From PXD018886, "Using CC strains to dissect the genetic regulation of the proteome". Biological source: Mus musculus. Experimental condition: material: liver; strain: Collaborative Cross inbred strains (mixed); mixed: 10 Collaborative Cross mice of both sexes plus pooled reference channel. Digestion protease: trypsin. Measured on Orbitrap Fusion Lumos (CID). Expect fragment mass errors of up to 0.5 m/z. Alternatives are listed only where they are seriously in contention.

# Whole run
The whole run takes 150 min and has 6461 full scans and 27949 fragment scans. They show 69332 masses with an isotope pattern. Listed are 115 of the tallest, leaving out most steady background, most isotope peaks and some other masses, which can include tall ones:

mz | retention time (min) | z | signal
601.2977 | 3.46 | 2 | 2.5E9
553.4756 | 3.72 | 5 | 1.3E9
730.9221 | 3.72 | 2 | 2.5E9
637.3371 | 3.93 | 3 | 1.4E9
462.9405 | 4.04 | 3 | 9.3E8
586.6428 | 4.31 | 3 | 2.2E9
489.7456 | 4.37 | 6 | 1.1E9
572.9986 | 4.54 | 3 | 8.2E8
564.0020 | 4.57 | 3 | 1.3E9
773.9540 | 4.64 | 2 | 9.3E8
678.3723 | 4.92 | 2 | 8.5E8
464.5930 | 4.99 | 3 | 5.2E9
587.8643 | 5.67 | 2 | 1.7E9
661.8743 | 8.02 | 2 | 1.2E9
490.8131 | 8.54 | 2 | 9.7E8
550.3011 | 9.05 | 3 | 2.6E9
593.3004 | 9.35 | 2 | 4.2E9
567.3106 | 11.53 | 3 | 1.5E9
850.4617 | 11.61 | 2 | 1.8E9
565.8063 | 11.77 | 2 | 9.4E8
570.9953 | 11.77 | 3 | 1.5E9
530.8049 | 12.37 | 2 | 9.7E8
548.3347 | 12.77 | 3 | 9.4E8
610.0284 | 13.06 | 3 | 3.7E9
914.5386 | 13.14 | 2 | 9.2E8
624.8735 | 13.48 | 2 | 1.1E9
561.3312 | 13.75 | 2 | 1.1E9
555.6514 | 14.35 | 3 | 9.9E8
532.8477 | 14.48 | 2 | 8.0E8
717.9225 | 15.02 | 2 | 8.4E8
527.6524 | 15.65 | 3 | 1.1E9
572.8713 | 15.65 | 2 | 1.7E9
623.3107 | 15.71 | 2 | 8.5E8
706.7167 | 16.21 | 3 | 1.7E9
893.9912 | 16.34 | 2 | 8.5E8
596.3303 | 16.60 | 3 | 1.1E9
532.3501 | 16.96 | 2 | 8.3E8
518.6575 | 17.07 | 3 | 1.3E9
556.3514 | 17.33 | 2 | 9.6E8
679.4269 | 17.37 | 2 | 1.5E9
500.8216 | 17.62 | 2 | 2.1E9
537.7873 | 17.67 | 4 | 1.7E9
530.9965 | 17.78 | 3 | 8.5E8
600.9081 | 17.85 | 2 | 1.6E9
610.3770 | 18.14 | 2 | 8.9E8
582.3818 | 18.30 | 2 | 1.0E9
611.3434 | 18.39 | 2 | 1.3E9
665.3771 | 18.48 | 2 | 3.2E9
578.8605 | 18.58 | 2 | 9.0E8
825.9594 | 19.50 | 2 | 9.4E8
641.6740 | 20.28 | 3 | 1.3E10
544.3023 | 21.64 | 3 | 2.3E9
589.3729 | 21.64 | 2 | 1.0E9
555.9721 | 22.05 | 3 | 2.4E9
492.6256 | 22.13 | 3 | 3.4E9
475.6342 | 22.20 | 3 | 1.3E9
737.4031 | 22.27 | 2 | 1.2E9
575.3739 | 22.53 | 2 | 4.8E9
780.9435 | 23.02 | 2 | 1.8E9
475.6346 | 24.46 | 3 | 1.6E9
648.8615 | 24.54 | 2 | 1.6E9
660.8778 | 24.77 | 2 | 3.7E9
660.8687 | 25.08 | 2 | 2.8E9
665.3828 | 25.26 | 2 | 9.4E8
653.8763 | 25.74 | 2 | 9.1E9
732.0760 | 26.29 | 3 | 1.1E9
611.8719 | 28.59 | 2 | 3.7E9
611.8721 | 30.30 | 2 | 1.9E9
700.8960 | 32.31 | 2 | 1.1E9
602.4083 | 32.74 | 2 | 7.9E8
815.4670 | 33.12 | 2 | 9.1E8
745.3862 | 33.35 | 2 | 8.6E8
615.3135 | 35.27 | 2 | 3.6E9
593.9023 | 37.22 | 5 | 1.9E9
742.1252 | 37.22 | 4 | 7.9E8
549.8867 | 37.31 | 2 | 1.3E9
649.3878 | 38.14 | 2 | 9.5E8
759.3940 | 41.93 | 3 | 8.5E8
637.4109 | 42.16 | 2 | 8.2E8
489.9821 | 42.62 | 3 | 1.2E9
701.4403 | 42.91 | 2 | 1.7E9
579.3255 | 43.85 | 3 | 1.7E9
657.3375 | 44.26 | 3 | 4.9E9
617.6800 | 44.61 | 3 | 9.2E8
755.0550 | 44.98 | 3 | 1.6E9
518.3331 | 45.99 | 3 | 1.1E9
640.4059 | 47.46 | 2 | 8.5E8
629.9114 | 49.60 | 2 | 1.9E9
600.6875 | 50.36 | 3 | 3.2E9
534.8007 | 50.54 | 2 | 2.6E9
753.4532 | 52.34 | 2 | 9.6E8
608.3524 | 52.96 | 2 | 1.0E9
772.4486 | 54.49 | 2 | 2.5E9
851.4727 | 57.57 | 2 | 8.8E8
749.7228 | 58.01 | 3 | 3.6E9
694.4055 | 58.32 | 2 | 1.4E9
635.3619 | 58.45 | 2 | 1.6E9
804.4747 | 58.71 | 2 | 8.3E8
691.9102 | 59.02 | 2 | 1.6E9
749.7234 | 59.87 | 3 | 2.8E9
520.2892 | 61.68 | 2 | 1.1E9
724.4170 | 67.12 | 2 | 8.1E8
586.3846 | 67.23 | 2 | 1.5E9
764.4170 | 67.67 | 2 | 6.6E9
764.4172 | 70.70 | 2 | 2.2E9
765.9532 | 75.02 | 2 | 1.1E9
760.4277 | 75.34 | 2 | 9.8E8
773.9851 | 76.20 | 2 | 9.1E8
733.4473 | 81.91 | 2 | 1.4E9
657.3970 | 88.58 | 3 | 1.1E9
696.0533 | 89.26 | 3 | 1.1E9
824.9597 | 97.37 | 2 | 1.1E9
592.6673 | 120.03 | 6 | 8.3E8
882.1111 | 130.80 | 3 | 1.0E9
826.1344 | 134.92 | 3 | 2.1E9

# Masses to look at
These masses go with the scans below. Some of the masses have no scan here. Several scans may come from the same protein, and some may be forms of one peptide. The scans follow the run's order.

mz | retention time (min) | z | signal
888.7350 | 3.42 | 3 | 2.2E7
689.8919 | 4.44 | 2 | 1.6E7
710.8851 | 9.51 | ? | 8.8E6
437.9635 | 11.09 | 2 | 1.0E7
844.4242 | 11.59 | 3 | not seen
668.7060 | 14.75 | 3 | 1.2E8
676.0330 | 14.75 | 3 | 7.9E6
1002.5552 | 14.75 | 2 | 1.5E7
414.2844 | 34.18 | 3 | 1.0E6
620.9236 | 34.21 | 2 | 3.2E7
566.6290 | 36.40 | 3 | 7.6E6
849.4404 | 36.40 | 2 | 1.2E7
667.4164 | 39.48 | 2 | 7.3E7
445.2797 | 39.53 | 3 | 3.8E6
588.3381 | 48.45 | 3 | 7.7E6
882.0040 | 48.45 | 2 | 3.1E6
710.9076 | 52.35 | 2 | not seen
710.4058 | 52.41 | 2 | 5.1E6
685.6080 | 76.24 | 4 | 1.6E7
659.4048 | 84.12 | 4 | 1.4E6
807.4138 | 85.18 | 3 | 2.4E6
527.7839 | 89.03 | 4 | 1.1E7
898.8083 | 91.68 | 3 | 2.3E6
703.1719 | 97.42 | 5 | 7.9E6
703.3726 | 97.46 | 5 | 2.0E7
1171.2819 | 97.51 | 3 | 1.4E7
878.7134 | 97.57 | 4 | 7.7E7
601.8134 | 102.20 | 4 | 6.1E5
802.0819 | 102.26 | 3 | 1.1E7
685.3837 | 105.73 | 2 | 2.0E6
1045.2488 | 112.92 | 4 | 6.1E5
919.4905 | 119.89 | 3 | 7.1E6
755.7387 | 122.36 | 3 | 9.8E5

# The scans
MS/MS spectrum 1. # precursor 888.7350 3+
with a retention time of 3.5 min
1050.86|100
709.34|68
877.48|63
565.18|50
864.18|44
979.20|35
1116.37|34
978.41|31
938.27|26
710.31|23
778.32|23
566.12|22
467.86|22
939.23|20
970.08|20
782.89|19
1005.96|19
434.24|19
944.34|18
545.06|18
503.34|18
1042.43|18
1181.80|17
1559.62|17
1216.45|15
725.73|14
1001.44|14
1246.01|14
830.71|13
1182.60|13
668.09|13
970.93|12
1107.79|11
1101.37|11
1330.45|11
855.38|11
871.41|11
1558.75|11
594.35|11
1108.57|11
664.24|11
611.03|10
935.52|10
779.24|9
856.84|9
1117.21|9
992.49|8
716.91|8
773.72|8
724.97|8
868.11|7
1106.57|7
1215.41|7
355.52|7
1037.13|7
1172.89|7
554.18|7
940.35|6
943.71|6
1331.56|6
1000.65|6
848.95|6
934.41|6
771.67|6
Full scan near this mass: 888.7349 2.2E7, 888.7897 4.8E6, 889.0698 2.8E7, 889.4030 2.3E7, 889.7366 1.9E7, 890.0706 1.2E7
ID: (tmt)-QHVDPQATGGNDNYC(cam)NVMMQR - very strong
From: Ribonuclease 4 (Rnase4, Q9JJH1)
Assigned peaks: 355.52 [b4^2], 434.24 [y3], 467.86 [b6^2], 503.34 [b7^2], 565.18 [y4], 566.12 [y4 13C], 594.35 [b3], 611.03 [b10^2], 664.24 [y5], 668.09 [b11^2], 709.34 [b4], 710.31 [b4 13C], 725.73 [b12^2], 778.32 [y6], 779.24 [y6 13C], 830.71 [y14^2], 856.84 [y15-H2O^2], 864.18 [b14^2], 934.41 [b6], 938.27 [y7], 939.23 [y7 13C], 944.34 [b15^2], 978.41 [y17^2], 1050.86 [b17^2], 1101.37 [y8], 1106.57 [b8], 1116.37 [b18^2], 1181.80 [b19^2], 1215.41 [y9], 1246.01 [b20^2], 1330.45 [y10], 1331.56 [y10 13C], 1558.75 [y13]

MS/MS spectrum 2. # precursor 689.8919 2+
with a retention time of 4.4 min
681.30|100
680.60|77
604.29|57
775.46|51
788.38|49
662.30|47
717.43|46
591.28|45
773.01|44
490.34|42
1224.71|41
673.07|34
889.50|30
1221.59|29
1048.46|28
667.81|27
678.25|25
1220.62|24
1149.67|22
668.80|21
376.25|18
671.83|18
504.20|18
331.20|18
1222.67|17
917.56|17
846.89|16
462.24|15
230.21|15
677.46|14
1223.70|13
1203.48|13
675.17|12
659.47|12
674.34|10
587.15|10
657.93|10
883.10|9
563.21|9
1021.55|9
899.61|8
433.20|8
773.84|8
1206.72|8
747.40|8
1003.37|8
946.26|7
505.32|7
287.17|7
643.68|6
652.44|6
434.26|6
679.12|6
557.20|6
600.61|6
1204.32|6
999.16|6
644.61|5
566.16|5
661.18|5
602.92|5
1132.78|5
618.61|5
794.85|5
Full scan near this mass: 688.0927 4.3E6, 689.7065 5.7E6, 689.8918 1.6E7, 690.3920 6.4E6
ID: (tmt)-TMEALNGGK(tmt) - very strong
From: Aldehyde dehydrogenase 1A1 (Aldh1a1, P24549)
Assigned peaks: 331.20 [b1], 376.25 [y1], 433.20 [y2], 462.24 [b2], 490.34 [y3], 563.21 [a3], 591.28 [b3], 604.29 [y4], 662.30 [b4], 681.30 [precursor-H2O^2], 717.43 [y5], 747.40 [a5], 775.46 [b5], 788.38 [y6], 889.50 [b6], 917.56 [y7], 1003.37 [b8], 1048.46 [y8]

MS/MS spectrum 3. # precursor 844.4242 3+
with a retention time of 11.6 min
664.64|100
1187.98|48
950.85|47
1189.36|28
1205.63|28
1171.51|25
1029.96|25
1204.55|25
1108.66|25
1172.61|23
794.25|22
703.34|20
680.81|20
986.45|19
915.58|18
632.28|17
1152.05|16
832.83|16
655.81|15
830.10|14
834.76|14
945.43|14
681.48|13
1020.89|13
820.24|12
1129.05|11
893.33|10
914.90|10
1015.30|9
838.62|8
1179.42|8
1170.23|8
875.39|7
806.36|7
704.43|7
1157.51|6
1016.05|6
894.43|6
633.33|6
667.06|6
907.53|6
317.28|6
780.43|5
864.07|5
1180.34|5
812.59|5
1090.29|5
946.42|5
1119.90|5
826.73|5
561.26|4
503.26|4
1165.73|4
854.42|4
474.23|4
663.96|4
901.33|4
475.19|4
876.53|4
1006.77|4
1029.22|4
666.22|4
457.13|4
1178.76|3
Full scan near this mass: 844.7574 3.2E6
ID: (tmt)-SWESSSPVDRPELEAASPTTR - very strong
From: Zinc finger C3HC-type protein 1 (Zc3hc1, Q80YV2)
Assigned peaks: 474.23 [y4], 503.26 [b2], 561.26 [y5], 632.28 [y6 or b3], 655.81 [y12-NH3^2 or y12-H2O^2], 664.64 [y12^2], 680.81 [b10^2], 703.34 [y7], 704.43 [y7 13C], 794.25 [b12^2], 806.36 [b5], 820.24 [y15^2], 838.62 [precursor-H2O^3], 854.42 [y16-H2O^2], 875.39 [b6-H2O], 876.53 [b6-H2O 13C], 893.33 [b6], 894.43 [b6 13C], 914.90 [b14^2], 945.43 [y9], 946.42 [y9 13C], 950.85 [y18^2 or b15^2], 986.45 [b16^2], 1015.30 [y19^2], 1029.96 [b17^2], 1129.05 [b19^2], 1171.51 [y11], 1172.61 [y11 13C], 1204.55 [b9]

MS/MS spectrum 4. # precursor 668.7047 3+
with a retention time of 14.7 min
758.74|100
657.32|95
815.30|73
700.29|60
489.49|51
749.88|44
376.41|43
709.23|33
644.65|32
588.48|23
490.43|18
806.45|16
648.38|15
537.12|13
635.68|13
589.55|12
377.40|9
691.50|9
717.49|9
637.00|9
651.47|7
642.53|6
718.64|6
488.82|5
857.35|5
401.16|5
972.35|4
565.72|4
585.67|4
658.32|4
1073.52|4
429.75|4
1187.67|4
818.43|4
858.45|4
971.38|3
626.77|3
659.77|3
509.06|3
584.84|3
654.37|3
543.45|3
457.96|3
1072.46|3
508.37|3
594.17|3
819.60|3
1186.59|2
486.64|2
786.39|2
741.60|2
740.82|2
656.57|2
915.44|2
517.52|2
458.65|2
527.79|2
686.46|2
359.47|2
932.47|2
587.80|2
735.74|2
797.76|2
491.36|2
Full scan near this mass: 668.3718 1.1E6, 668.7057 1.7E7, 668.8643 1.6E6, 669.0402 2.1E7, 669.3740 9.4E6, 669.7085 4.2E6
ID: (tmt)-EALENANTNTEVLK(tmt) - very strong
From: Charged multivesicular body protein 4b (Chmp4b, Q9D8B3)
Assigned peaks: 376.41 [y1], 377.40 [y1 13C], 489.49 [y2], 490.43 [y2 13C], 517.52 [y7^2], 537.12 [b8^2], 543.45 [b3], 588.48 [y3], 589.55 [y3 13C], 635.68 [b10-H2O^2], 644.65 [b10^2], 654.37 [b4-H2O], 709.23 [b11^2], 717.49 [y4], 758.74 [b12^2], 786.39 [b5], 815.30 [b13^2], 818.43 [y5], 857.35 [b6], 1072.46 [b8], 1186.59 [b9]

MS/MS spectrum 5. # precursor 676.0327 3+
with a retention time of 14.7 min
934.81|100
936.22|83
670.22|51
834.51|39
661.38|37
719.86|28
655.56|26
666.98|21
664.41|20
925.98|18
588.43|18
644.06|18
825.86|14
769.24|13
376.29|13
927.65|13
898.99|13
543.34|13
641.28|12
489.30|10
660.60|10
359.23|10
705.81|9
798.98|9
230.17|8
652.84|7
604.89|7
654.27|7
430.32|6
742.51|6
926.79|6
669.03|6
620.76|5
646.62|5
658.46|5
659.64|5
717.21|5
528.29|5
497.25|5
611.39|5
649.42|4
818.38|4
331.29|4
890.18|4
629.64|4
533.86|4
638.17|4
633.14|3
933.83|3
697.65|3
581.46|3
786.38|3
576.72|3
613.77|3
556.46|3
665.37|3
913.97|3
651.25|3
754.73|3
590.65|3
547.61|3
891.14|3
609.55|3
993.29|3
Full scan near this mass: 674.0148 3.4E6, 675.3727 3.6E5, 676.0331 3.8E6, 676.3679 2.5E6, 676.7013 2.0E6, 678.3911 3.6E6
Compared with scan 4, this peptide measures about 21.98 Da heavier. Shared peaks include that scan's b3, y1, y2 and y3. Shifted by that mass, divided by the ion's charge: that scan's b10^2 to 655.56, b11^2 to 719.86, b12^2 to 769.24.
ID: (tmt)-EALENANTNTEVLK(tmt) with a sodium ion in place of a proton (+21.982 Da); the site is not settled - strong
From: Charged multivesicular body protein 4b (Chmp4b, Q9D8B3)
Assigned peaks: 331.29 [a1], 376.29 [y1], 430.32 [b2], 489.30 [y2], 497.25 [b7^2], 543.34 [b3], 588.43 [y3], 604.89 [b9^2], 655.56 [b10^2], 666.98 [y10^2], 670.22 [precursor-H2O^3], 719.86 [b11^2], 742.51 [y11^2], 769.24 [b12^2], 798.98 [y12^2], 834.51 [y13^2]

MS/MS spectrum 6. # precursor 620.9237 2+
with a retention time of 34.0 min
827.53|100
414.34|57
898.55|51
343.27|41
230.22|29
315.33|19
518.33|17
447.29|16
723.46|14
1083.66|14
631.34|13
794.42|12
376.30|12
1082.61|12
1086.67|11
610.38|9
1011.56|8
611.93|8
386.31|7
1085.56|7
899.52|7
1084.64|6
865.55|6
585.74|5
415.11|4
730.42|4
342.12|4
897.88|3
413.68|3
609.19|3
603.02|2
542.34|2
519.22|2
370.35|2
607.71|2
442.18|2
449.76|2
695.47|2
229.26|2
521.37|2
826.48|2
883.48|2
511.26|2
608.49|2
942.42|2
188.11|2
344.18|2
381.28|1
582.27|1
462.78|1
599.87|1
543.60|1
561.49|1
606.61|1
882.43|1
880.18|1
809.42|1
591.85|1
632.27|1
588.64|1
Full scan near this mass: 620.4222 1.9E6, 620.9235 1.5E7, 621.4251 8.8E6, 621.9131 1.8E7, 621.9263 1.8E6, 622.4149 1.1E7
ID: (tmt)-IAPVLAAK(tmt) - very strong
From: Glutamine amidotransferase-like class 1 domain-containing protein 3, mitochondrial (Gatd3, Q9D172)
Assigned peaks: 315.33 [a1], 343.27 [b1], 376.30 [y1], 386.31 [a2], 414.34 [b2 or y6^2], 447.29 [y2], 518.33 [y3], 519.22 [y3 13C], 610.38 [b4], 611.93 [precursor-H2O^2], 631.34 [y4], 632.27 [y4 13C], 723.46 [b5], 730.42 [y5], 794.42 [b6], 827.53 [y6], 865.55 [b7], 898.55 [y7], 899.52 [y7 13C]

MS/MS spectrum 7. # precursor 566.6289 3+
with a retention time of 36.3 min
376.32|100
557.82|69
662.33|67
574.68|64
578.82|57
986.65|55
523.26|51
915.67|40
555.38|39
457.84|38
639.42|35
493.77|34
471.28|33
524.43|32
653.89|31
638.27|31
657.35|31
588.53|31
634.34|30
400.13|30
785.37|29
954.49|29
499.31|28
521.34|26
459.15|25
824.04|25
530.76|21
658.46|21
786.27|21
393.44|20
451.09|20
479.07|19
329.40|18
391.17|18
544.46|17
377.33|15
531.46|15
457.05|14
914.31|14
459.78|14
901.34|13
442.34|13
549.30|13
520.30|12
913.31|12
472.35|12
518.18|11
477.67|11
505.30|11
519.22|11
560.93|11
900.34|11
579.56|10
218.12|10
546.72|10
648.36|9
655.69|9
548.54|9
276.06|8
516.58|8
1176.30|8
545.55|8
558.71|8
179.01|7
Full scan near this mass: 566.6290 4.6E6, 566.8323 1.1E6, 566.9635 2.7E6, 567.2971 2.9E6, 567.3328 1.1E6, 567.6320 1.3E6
ID: (tmt)-GLAWQDC(cam)DFK(tmt) - very strong
From: Kininogen-1 (Kng1, O08677)
Assigned peaks: 376.32 [y1], 377.33 [y1 13C], 393.44 [b5^2], 400.13 [b2], 457.05 [y5^2], 471.28 [b3], 472.35 [b3 13C], 505.30 [y2-H2O], 521.34 [y6^2], 523.26 [y2], 530.76 [b7^2], 560.93 [precursor-H2O^3], 588.53 [b8^2], 638.27 [y3], 657.35 [b4], 785.37 [b5], 900.34 [b6], 913.31 [y5]

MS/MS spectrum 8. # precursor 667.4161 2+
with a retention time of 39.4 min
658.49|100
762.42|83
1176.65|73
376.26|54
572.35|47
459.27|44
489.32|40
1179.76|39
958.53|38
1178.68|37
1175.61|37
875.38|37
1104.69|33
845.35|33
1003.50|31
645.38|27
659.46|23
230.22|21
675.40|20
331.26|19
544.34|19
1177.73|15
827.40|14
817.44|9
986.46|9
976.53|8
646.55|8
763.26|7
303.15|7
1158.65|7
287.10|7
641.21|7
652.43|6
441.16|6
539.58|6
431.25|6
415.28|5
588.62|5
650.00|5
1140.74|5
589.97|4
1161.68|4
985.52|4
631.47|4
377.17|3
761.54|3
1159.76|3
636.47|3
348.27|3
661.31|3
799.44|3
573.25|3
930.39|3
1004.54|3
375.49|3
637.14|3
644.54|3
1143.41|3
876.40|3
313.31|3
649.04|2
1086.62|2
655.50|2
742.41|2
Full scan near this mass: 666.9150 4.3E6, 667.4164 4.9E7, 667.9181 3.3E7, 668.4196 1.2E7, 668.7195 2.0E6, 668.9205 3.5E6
ID: (tmt)-TQLSWLK(tmt) - very strong
From: Tartrate-resistant acid phosphatase type 5 (Acp5, Q05117)
Assigned peaks: 303.15 [a1], 331.26 [b1], 376.26 [y1], 377.17 [y1 13C], 431.25 [a2], 441.16 [b2-H2O], 459.27 [b2], 489.32 [y2], 544.34 [a3], 572.35 [b3], 573.25 [b3 13C], 658.49 [precursor-H2O^2], 675.40 [y3], 762.42 [y4], 763.26 [y4 13C], 817.44 [a5], 827.40 [b5-H2O], 845.35 [b5], 875.38 [y5], 876.40 [y5 13C], 958.53 [b6], 985.52 [y6-H2O], 986.46 [y6-NH3], 1003.50 [y6], 1004.54 [y6 13C]

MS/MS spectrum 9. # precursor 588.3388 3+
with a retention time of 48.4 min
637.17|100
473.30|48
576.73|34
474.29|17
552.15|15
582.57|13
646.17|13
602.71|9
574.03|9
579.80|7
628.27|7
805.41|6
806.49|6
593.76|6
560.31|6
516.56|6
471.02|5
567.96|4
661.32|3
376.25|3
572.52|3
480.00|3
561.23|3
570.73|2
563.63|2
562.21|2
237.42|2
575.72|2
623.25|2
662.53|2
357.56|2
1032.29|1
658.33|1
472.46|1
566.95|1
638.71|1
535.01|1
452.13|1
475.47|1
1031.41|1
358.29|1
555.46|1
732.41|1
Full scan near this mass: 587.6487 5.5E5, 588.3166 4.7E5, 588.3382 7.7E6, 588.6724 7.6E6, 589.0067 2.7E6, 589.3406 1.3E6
ID: (tmt)-LISDFPEATSPK(tmt) - very strong
From: Kininogen-1 (Kng1, O08677)
Assigned peaks: 376.25 [y1], 473.30 [y2], 474.29 [y2 13C], 480.00 [y7^2], 552.15 [b8^2], 560.31 [y3], 561.23 [y3 13C], 582.57 [precursor-H2O^3], 602.71 [b9^2], 637.17 [b10-H2O^2], 646.17 [b10^2], 658.33 [b4], 661.32 [y4], 732.41 [y5], 805.41 [b5]

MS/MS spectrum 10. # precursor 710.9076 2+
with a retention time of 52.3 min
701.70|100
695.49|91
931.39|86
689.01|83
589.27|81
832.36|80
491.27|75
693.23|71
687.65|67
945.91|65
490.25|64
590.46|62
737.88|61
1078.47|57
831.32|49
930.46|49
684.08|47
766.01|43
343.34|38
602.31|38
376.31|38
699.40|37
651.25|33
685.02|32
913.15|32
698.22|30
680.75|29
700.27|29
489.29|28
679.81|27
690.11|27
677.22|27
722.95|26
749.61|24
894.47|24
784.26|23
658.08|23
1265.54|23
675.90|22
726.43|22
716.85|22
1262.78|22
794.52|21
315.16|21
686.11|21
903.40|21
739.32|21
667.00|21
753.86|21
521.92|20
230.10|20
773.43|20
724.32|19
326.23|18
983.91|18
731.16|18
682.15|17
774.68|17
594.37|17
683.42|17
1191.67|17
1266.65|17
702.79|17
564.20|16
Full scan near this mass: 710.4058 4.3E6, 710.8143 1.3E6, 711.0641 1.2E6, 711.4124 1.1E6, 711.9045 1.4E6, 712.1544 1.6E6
ID: (tmt)-LFPEDVTLTR isolated at M+1 - strong
From: FYN-binding protein 2 (Fyb2, A2A995)
Assigned peaks: 315.16 [a1], 343.34 [b1], 490.25 [y4 or b2], 589.27 [y5], 701.70 [precursor-H2O^2], 831.32 [b5], 930.46 [y8]

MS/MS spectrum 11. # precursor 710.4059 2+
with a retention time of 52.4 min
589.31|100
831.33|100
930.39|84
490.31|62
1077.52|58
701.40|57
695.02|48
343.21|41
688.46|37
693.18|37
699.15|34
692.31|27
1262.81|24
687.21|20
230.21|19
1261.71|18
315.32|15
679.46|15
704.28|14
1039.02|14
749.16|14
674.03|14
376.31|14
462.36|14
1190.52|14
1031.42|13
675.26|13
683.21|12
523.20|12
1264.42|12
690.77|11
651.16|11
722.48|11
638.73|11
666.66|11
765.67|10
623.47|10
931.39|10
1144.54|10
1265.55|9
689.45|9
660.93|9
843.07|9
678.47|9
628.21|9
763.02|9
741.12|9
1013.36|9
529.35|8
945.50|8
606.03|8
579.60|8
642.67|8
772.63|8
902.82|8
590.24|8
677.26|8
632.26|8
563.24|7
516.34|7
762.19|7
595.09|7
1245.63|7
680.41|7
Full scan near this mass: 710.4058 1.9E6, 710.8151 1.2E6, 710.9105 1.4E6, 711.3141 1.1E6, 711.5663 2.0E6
ID: (tmt)-LFPEDVTLTR - very strong
From: FYN-binding protein 2 (Fyb2, A2A995)
Assigned peaks: 315.32 [a1], 343.21 [b1], 462.36 [a2], 490.31 [b2 or y4], 589.31 [y5], 590.24 [y5 13C], 688.46 [a4], 701.40 [precursor-H2O^2], 704.28 [y6], 831.33 [b5], 930.39 [y8], 931.39 [y8 13C], 1031.42 [b7], 1077.52 [y9], 1144.54 [b8], 1245.63 [b9]

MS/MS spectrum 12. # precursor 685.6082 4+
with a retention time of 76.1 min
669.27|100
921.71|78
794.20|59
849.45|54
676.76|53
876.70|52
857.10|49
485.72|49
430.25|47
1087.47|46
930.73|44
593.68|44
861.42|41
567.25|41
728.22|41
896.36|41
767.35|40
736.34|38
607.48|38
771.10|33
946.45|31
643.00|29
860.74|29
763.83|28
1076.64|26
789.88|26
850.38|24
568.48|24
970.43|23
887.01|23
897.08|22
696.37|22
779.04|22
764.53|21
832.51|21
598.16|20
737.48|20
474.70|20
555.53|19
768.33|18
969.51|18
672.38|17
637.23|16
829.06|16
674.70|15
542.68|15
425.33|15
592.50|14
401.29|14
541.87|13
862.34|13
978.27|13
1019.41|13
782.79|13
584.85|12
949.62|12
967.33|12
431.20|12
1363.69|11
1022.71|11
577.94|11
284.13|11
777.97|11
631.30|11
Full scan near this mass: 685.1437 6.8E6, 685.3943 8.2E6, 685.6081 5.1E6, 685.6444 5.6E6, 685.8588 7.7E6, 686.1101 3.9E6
ID: (tmt)-EDYVLVAGHYPIWSIAEHGPTR - very strong
From: Tartrate-resistant acid phosphatase type 5 (Acp5, Q05117)
Assigned peaks: 284.13 [y5^2], 425.33 [b5^2], 430.25 [y4], 431.20 [y4 13C], 555.53 [y14^3], 567.25 [y5], 607.48 [b9^2], 631.30 [y17^3], 637.23 [b3], 696.37 [y6], 736.34 [b4], 763.83 [y13^2], 767.35 [y7], 768.33 [y7 13C], 771.10 [b18^3], 789.88 [b19^3], 794.20 [b12^2], 832.51 [y14^2], 849.45 [b5], 850.38 [b5 13C], 861.42 [y15^2], 887.01 [b13^2], 896.36 [y16^2], 930.73 [b14^2], 946.45 [y17^2], 967.33 [y9], 1019.41 [b7], 1022.71 [b16^2], 1076.64 [b8], 1087.47 [b17^2], 1363.69 [y12]

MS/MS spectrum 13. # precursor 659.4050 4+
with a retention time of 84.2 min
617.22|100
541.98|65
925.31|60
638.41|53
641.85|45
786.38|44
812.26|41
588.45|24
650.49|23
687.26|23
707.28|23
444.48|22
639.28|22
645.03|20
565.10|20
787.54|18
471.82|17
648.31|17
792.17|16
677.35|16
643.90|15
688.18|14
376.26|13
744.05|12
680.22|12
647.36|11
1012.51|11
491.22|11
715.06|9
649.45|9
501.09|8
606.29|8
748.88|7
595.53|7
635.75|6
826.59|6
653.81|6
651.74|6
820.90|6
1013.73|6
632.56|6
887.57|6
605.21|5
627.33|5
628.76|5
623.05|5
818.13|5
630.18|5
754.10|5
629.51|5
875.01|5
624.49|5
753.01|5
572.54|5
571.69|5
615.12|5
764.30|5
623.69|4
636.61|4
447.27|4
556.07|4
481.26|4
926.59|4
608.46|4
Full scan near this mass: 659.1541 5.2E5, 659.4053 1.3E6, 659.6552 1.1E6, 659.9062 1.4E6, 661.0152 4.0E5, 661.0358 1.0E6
ID: (tmt)-GTSIVVPEPLHFQLPGK(tmt)K(tmt) - very strong
From: Ufm1-specific protease 2 (Ufsp2, Q99K23)
Assigned peaks: 376.26 [y1], 444.48 [y4^2], 447.27 [a3], 541.98 [y10^3], 565.10 [y6^2], 588.45 [b4], 617.22 [y12^3], 638.41 [y7^2], 680.22 [b11^2], 687.26 [b5], 786.38 [b6], 787.54 [b6 13C], 812.26 [y10^2], 818.13 [b13^2], 887.57 [y4], 925.31 [y12^2], 1012.51 [b8]

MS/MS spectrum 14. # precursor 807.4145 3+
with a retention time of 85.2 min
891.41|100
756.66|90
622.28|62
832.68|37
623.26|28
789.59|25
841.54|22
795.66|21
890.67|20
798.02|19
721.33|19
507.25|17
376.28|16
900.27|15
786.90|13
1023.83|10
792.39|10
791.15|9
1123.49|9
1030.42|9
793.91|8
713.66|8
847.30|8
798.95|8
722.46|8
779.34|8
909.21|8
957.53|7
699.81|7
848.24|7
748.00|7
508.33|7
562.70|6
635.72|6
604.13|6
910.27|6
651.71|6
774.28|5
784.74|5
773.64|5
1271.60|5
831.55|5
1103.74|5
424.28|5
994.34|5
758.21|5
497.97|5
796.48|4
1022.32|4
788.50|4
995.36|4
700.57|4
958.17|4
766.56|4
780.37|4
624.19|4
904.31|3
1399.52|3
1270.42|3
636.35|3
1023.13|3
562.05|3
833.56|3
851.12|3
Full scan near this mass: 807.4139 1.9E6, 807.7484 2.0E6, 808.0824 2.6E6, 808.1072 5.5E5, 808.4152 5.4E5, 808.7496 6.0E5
ID: (tmt)-ENM(ox)QVFEFQLTSVDMK(tmt) - very strong
From: Akr1c20 protein (Akr1c20, Q8VC77)
Assigned peaks: 376.28 [y1], 507.25 [y2], 508.33 [y2 13C], 622.28 [y3], 623.26 [y3 13C], 635.72 [b8^2], 699.81 [b9^2], 713.66 [y10^2], 721.33 [y4], 722.46 [y4 13C], 756.66 [b10^2], 798.02 [b11-H2O^2], 841.54 [b12-H2O^2], 847.30 [b5], 891.41 [y6-H2O or b13-H2O^2], 957.53 [b14^2], 994.34 [b6], 995.36 [b6 13C], 1123.49 [b7], 1270.42 [b8]

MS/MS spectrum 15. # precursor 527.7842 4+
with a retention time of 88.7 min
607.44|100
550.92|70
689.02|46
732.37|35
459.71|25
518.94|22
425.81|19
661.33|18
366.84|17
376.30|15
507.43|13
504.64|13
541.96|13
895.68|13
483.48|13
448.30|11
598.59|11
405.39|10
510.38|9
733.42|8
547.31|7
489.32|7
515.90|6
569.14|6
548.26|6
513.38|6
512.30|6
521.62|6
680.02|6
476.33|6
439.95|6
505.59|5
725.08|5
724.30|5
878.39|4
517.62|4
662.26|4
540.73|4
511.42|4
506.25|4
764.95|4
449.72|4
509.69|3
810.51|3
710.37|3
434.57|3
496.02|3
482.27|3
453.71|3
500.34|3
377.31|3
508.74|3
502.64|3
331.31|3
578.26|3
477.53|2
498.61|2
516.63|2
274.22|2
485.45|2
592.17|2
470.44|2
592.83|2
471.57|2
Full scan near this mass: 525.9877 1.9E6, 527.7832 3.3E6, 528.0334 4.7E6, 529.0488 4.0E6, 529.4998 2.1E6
ID: (tmt)-VFANAYLSDLGGC(cam)IK(tmt), carrying a sodium ion in place of a proton (+21.982 Da) at an undetermined site - strong
From: Aldehyde dehydrogenase 1A1 (Aldh1a1, P24549)
Assigned peaks: 366.84 [b5^2], 376.30 [y1], 377.31 [y1 13C], 448.30 [a2], 476.33 [b2], 489.32 [y2], 504.64 [b7^2], 507.43 [y7^2], 541.96 [y8-H2O^2], 547.31 [b3], 550.92 [y8^2], 607.44 [y9^2], 661.33 [b4], 662.26 [b4 13C], 689.02 [y10^2], 724.30 [y11^2], 732.37 [b5], 733.42 [b5 13C], 878.39 [b6-NH3]

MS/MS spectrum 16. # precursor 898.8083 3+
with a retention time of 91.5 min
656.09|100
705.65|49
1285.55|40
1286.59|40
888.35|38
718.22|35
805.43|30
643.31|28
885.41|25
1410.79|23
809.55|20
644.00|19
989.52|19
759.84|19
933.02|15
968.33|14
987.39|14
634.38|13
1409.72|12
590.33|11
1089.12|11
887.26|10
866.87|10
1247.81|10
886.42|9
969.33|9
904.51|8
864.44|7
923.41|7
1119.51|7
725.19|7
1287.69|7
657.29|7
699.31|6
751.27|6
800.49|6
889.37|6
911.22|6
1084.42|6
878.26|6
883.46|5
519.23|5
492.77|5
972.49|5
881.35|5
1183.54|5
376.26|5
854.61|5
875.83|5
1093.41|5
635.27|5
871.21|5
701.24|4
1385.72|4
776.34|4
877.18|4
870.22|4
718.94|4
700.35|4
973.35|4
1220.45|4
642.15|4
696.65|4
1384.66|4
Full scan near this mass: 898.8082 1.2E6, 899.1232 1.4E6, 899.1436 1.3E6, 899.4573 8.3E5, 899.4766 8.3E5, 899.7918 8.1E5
ID: (tmt)-EAGFPPGVVNIVPGYGPTAGAAISSH - strong
From: Aldehyde dehydrogenase 1A1 (Aldh1a1, P24549)
Assigned peaks: 634.38 [b4 or y14-H2O^2], 642.15 [y7], 643.31 [y14^2], 656.09 [b11^2], 705.65 [b12^2], 883.46 [b16-H2O^2], 885.41 [b7], 886.42 [b7 13C], 968.33 [y11], 969.33 [y11 13C], 1285.55 [y14], 1286.59 [y14 13C], 1384.66 [y15], 1409.72 [b12]

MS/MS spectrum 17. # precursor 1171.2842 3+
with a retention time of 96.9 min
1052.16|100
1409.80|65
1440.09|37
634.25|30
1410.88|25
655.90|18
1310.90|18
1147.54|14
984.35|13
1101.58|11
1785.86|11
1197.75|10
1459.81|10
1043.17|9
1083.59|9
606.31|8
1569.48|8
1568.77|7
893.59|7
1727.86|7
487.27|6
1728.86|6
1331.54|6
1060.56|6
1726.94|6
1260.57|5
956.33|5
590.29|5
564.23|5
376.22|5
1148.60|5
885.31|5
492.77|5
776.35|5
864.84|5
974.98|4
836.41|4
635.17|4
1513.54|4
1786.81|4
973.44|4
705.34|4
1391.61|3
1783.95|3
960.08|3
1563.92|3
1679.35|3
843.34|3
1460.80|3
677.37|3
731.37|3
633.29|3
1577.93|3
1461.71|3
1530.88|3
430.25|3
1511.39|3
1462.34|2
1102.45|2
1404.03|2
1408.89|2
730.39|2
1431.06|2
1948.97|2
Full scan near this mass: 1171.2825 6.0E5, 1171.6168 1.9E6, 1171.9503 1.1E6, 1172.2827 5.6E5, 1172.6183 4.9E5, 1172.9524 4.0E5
Relative to scan 16, this peptide measures about 817.43 Da heavier. The peaks in common include that scan's b11^2 and b12. Shifted by that mass, divided by the ion's charge: scan 16's y7 to 1459.81 (y12 here), y11 to 1785.86 (y16 here), y14^2 to 1052.16 (y19^2 here).
ID: (tmt)-EAGFPPGVVNIVPGYGPTAGAAISSHMDVDK(tmt) - very strong
From: Aldehyde dehydrogenase 1A1 (Aldh1a1, P24549)
Assigned peaks: 376.22 [y1], 430.25 [b2], 487.27 [b3], 590.29 [y3], 606.31 [a4], 634.25 [b4], 635.17 [b4 13C], 655.90 [b11^2], 705.34 [y4], 730.39 [y12^2], 731.37 [b5], 836.41 [y5], 864.84 [y15^2], 893.59 [y16^2], 973.44 [y6], 974.98 [y17^2], 984.35 [b8], 1043.17 [y19-H2O^2], 1052.16 [y19^2], 1060.56 [y7], 1083.59 [b9], 1101.58 [y20^2], 1147.54 [y8], 1148.60 [y8 13C], 1197.75 [b10], 1260.57 [y9], 1310.90 [b11], 1331.54 [y10], 1409.80 [b12], 1410.88 [b12 13C], 1440.09 [y27^2], 1459.81 [y12], 1460.80 [y12 13C], 1511.39 [b29^2], 1513.54 [y28^2], 1530.88 [y13], 1563.92 [b14], 1726.94 [b15], 1727.86 [b15 13C], 1783.95 [b16], 1785.86 [y16], 1786.81 [y16 13C], 1948.97 [y17]

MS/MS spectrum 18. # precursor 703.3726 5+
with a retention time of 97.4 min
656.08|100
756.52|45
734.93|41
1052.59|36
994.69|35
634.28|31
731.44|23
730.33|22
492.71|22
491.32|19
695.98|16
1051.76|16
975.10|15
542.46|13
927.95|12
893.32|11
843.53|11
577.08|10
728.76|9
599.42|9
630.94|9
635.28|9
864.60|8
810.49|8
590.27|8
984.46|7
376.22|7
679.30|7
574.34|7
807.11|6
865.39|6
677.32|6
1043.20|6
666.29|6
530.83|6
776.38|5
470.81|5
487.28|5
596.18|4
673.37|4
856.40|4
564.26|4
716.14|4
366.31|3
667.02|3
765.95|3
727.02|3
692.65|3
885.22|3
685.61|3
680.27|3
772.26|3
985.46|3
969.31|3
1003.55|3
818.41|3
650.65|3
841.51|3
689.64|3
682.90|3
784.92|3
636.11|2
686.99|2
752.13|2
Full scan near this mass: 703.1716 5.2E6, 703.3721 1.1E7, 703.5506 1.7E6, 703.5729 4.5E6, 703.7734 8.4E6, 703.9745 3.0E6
ID: (tmt)-EAGFPPGVVNIVPGYGPTAGAAISSHMDVDK(tmt) isolated at M+1 - very strong
From: Aldehyde dehydrogenase 1A1 (Aldh1a1, P24549)
Assigned peaks: 376.22 [y1], 491.32 [y2], 492.71 [b8^2], 542.46 [b9^2], 577.08 [y15^3], 590.27 [y3], 599.42 [b10^2], 630.94 [y9^2], 634.28 [b4], 635.28 [b4 13C], 656.08 [b11^2], 730.33 [y12^2], 731.44 [b5], 734.93 [y20^3], 810.49 [b6-H2O or y22^3], 818.41 [y5-H2O], 843.53 [y23^3], 893.32 [y16^2], 927.95 [y26^3], 975.10 [y17^2], 984.46 [b8], 985.46 [b8 13C], 994.69 [y18-H2O^2]

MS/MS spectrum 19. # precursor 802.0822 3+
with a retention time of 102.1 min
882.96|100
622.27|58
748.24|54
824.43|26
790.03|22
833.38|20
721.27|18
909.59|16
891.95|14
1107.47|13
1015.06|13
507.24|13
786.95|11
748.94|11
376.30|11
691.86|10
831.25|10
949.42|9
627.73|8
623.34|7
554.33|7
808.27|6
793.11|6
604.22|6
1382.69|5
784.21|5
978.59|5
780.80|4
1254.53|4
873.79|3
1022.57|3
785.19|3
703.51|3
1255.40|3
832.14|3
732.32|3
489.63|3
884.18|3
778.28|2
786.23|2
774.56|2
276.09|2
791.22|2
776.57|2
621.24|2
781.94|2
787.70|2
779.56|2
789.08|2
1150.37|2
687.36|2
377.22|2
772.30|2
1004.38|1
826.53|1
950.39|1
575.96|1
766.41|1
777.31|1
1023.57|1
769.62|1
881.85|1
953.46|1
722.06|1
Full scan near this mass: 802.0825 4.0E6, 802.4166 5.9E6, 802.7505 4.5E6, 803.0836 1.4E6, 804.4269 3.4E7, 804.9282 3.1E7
Against scan 14, the neutral mass is about 16.00 Da lighter. Recurring here: scan 14's y1, y2, y3 and y4. Moved by the same mass, divided by the ion's charge: scan 14's b5 to 831.25, b6 to 978.59, b7 to 1107.47, b8 to 1254.53, b8^2 to 627.73.
ID: (tmt)-ENMQVFEFQLTSVDMK(tmt) - very strong
From: Akr1c20 protein (Akr1c20, Q8VC77)
Assigned peaks: 376.30 [y1], 377.22 [y1 13C], 507.24 [y2], 622.27 [y3], 623.34 [y3 13C], 627.73 [b8^2], 691.86 [b9^2], 721.27 [y4], 732.32 [b4], 748.24 [b10^2], 790.03 [b11-H2O^2], 808.27 [y5], 831.25 [b5], 832.14 [b5 13C], 833.38 [b12-H2O^2], 882.96 [b13-H2O^2], 891.95 [b13^2 or y13-H2O^2], 909.59 [y6], 949.42 [b14^2], 978.59 [b6], 1015.06 [b15^2], 1022.57 [y7], 1023.57 [y7 13C], 1107.47 [b7], 1254.53 [b8], 1255.40 [b8 13C], 1382.69 [b9]

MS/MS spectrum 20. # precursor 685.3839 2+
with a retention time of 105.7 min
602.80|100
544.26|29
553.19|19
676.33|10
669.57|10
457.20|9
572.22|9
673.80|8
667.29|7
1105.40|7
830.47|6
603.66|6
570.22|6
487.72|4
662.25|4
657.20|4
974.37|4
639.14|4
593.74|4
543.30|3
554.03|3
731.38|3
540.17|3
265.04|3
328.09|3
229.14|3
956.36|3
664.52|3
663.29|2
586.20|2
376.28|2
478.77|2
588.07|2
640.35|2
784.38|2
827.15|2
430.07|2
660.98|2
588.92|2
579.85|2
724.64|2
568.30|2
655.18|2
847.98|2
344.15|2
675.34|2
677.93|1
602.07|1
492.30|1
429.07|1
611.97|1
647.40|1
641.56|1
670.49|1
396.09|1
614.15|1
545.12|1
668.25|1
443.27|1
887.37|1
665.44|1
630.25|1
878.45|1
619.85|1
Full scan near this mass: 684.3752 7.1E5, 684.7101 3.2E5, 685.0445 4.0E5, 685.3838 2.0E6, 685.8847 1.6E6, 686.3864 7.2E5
ID: (tmt)-TLVSTVGSMVF - strong
From: Ribosome-binding protein 1 (Rrbp1, Q99PL5)
Assigned peaks: 265.04 [y2], 540.17 [y5], 543.30 [b3], 639.14 [y6], 676.33 [precursor-H2O^2], 731.38 [b5], 830.47 [b6], 974.37 [b8], 1105.40 [b9]

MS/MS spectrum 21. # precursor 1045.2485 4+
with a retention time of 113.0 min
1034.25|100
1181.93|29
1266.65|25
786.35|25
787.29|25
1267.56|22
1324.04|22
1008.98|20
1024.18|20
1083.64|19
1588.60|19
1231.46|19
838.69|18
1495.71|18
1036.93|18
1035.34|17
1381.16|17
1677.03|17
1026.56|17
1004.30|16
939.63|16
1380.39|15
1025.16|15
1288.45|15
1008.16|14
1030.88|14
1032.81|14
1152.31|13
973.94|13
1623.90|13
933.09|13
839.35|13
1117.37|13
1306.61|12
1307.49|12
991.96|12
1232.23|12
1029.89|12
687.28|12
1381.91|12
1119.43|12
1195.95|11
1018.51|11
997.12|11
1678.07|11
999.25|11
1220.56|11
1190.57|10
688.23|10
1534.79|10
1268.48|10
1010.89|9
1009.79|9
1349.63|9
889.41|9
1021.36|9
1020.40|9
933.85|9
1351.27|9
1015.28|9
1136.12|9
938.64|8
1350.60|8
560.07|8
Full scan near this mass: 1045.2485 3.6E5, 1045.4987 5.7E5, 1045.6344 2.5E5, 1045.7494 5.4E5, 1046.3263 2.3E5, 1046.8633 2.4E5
ID: (tmt)-SPC(cam)IVFADADLDIAVEFAHHGVFYHQGQC(cam)C(cam)VAASR isolated at M+1 - moderate
From: Aldehyde dehydrogenase 1A1 (Aldh1a1, P24549), if the peptide is right
Assigned peaks: 687.28 [b4], 786.35 [b5], 1004.30 [b7], 1008.16 [y9], 1034.25 [y18-H2O^2 or y18-NH3^2], 1119.43 [b8], 1136.12 [y10], 1190.57 [b9], 1380.39 [y24^2]

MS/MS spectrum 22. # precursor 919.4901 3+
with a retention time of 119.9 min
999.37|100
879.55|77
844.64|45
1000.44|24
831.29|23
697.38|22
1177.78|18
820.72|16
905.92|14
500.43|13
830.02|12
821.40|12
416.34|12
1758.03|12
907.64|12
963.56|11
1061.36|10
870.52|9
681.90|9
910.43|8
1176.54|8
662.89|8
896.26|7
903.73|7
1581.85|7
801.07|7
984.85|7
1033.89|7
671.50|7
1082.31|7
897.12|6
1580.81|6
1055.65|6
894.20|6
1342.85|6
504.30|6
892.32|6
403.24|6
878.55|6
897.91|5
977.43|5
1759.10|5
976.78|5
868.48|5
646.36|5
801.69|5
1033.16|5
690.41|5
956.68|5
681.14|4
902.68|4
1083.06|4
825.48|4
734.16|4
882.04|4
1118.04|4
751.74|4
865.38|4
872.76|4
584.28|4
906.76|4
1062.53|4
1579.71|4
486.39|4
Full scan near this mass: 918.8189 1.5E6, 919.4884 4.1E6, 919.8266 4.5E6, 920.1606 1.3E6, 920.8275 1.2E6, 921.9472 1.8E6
ID: (tmt)-QLLLFPNSTVGDSGVPAPPSFPMR - strong
From: RAF proto-oncogene serine/threonine-protein kinase (Raf1, Q99N57)
Assigned peaks: 403.24 [y3], 416.34 [y7^2], 500.43 [y9^2], 584.28 [b3], 697.38 [b4], 734.16 [y6], 821.40 [b14-H2O^2 or b14-NH3^2], 830.02 [b14^2], 831.29 [y7], 844.64 [b5], 870.52 [b15-H2O^2], 879.55 [b15^2], 963.56 [b17^2], 999.37 [y9], 1000.44 [y9 13C], 1055.65 [b7], 1177.78 [b21^2], 1342.85 [b10], 1758.03 [b15], 1759.10 [b15 13C]

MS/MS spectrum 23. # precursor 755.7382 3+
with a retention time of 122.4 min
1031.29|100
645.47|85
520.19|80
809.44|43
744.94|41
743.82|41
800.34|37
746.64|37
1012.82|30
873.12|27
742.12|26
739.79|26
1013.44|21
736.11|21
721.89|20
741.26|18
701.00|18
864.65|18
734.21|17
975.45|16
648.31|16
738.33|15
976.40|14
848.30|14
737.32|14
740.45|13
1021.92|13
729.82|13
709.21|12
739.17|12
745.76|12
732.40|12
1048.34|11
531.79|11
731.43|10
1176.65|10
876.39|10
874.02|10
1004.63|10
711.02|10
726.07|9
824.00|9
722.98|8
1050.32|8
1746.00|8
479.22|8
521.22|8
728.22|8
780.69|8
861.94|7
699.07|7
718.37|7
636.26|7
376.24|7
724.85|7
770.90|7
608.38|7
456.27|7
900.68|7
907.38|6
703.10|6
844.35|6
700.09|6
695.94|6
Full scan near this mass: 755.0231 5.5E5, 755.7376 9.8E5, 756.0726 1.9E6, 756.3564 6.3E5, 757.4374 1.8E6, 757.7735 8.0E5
ID: (tmt)-LLDFGSLSNLQVTQPTVGM(ox) - strong
From: Small ribosomal subunit protein eS17 (Rps17, P63276)
Assigned peaks: 456.27 [b2], 520.19 [y5], 521.22 [y5 13C], 531.79 [b8^2], 636.26 [b10-H2O^2], 645.47 [b10^2], 648.31 [y6], 709.21 [b11^2], 718.37 [b4], 800.34 [b13-H2O^2], 809.44 [b13^2], 844.35 [b6-H2O], 848.30 [y8], 864.65 [b14-H2O^2], 975.45 [b7], 1012.82 [b17-H2O^2], 1021.92 [b17^2], 1050.32 [b18^2], 1176.65 [b9], 1746.00 [b14]

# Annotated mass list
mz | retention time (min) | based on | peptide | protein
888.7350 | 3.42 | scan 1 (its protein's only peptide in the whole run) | (tmt)-QHVDPQATGGNDNYC(cam)NVMMQR | Rnase4 (rests on one peptide)
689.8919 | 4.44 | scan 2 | (tmt)-TMEALNGGK(tmt) | Aldh1a1
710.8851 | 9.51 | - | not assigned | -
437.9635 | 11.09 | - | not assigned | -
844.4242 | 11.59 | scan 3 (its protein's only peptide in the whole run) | (tmt)-SWESSSPVDRPELEAASPTTR | Zc3hc1 (rests on one peptide)
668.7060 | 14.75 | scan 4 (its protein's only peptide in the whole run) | (tmt)-EALENANTNTEVLK(tmt) | Chmp4b (rests on one peptide)
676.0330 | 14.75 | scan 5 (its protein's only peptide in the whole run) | (tmt)-EALENANTNTEVLK(tmt) with a sodium ion in place of a proton (+21.982 Da); the site is not settled | Chmp4b (rests on one peptide)
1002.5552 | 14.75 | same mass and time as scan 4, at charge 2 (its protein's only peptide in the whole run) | (tmt)-EALENANTNTEVLK(tmt) | Chmp4b (rests on one peptide)
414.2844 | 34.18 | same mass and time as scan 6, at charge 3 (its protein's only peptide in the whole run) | (tmt)-IAPVLAAK(tmt) | Gatd3 (rests on one peptide)
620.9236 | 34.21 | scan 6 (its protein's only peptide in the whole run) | (tmt)-IAPVLAAK(tmt) | Gatd3 (rests on one peptide)
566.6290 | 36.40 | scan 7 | (tmt)-GLAWQDC(cam)DFK(tmt) | Kng1
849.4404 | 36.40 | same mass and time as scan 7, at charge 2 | (tmt)-GLAWQDC(cam)DFK(tmt) | Kng1
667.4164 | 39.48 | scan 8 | (tmt)-TQLSWLK(tmt) | Acp5
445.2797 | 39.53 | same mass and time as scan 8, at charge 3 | (tmt)-TQLSWLK(tmt) | Acp5
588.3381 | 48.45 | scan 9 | (tmt)-LISDFPEATSPK(tmt) | Kng1
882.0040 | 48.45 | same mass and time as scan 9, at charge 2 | (tmt)-LISDFPEATSPK(tmt) | Kng1
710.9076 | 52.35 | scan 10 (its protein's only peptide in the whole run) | (tmt)-LFPEDVTLTR isolated at M+1 | Fyb2 (rests on one peptide)
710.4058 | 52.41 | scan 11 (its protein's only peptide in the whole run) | (tmt)-LFPEDVTLTR | Fyb2 (rests on one peptide)
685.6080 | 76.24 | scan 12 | (tmt)-EDYVLVAGHYPIWSIAEHGPTR | Acp5
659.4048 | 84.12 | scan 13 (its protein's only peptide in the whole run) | (tmt)-GTSIVVPEPLHFQLPGK(tmt)K(tmt) | Ufsp2 (rests on one peptide)
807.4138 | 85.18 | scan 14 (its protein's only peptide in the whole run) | (tmt)-ENM(ox)QVFEFQLTSVDMK(tmt) | Akr1c20 (rests on one peptide)
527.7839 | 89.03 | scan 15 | (tmt)-VFANAYLSDLGGC(cam)IK(tmt) plus a sodium ion in place of a proton (+21.982 Da), site not determined | Aldh1a1
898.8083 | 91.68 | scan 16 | (tmt)-EAGFPPGVVNIVPGYGPTAGAAISSH | Aldh1a1
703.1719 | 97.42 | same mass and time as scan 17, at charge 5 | (tmt)-EAGFPPGVVNIVPGYGPTAGAAISSHMDVDK(tmt) | Aldh1a1
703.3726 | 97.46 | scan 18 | (tmt)-EAGFPPGVVNIVPGYGPTAGAAISSHMDVDK(tmt) isolated at M+1 | Aldh1a1
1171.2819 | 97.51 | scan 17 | (tmt)-EAGFPPGVVNIVPGYGPTAGAAISSHMDVDK(tmt) | Aldh1a1
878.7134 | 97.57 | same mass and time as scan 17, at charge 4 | (tmt)-EAGFPPGVVNIVPGYGPTAGAAISSHMDVDK(tmt) | Aldh1a1
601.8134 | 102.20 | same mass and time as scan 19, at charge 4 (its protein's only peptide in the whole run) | (tmt)-ENMQVFEFQLTSVDMK(tmt) | Akr1c20 (rests on one peptide)
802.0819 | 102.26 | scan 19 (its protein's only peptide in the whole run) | (tmt)-ENMQVFEFQLTSVDMK(tmt) | Akr1c20 (rests on one peptide)
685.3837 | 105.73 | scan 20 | (tmt)-TLVSTVGSMVF | Rrbp1
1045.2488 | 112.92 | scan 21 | (tmt)-SPC(cam)IVFADADLDIAVEFAHHGVFYHQGQC(cam)C(cam)VAASR isolated at M+1 (uncertain) | Aldh1a1, if the peptide is right
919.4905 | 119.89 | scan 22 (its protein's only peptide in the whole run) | (tmt)-QLLLFPNSTVGDSGVPAPPSFPMR | Raf1 (rests on one peptide)
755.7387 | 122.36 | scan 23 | (tmt)-LLDFGSLSNLQVTQPTVGM(ox) | Rps17

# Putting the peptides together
- Scans 2, 15, 16, 17 and 18: 4 peptides of Aldehyde dehydrogenase 1A1 (Aldh1a1, P24549). These scans cover residues 105-128 and 211-241 of its 501 residues. Scan 21 may belong here too.
- Scans 7 and 9: 2 peptides of Kininogen-1 (Kng1, O08677). These scans cover residues 88-97 and 619-630 of its 661 residues.
- Scans 8 and 12: 2 peptides of Tartrate-resistant acid phosphatase type 5 (Acp5, Q05117). These scans cover residues 185-191 and 199-220 of its 327 residues.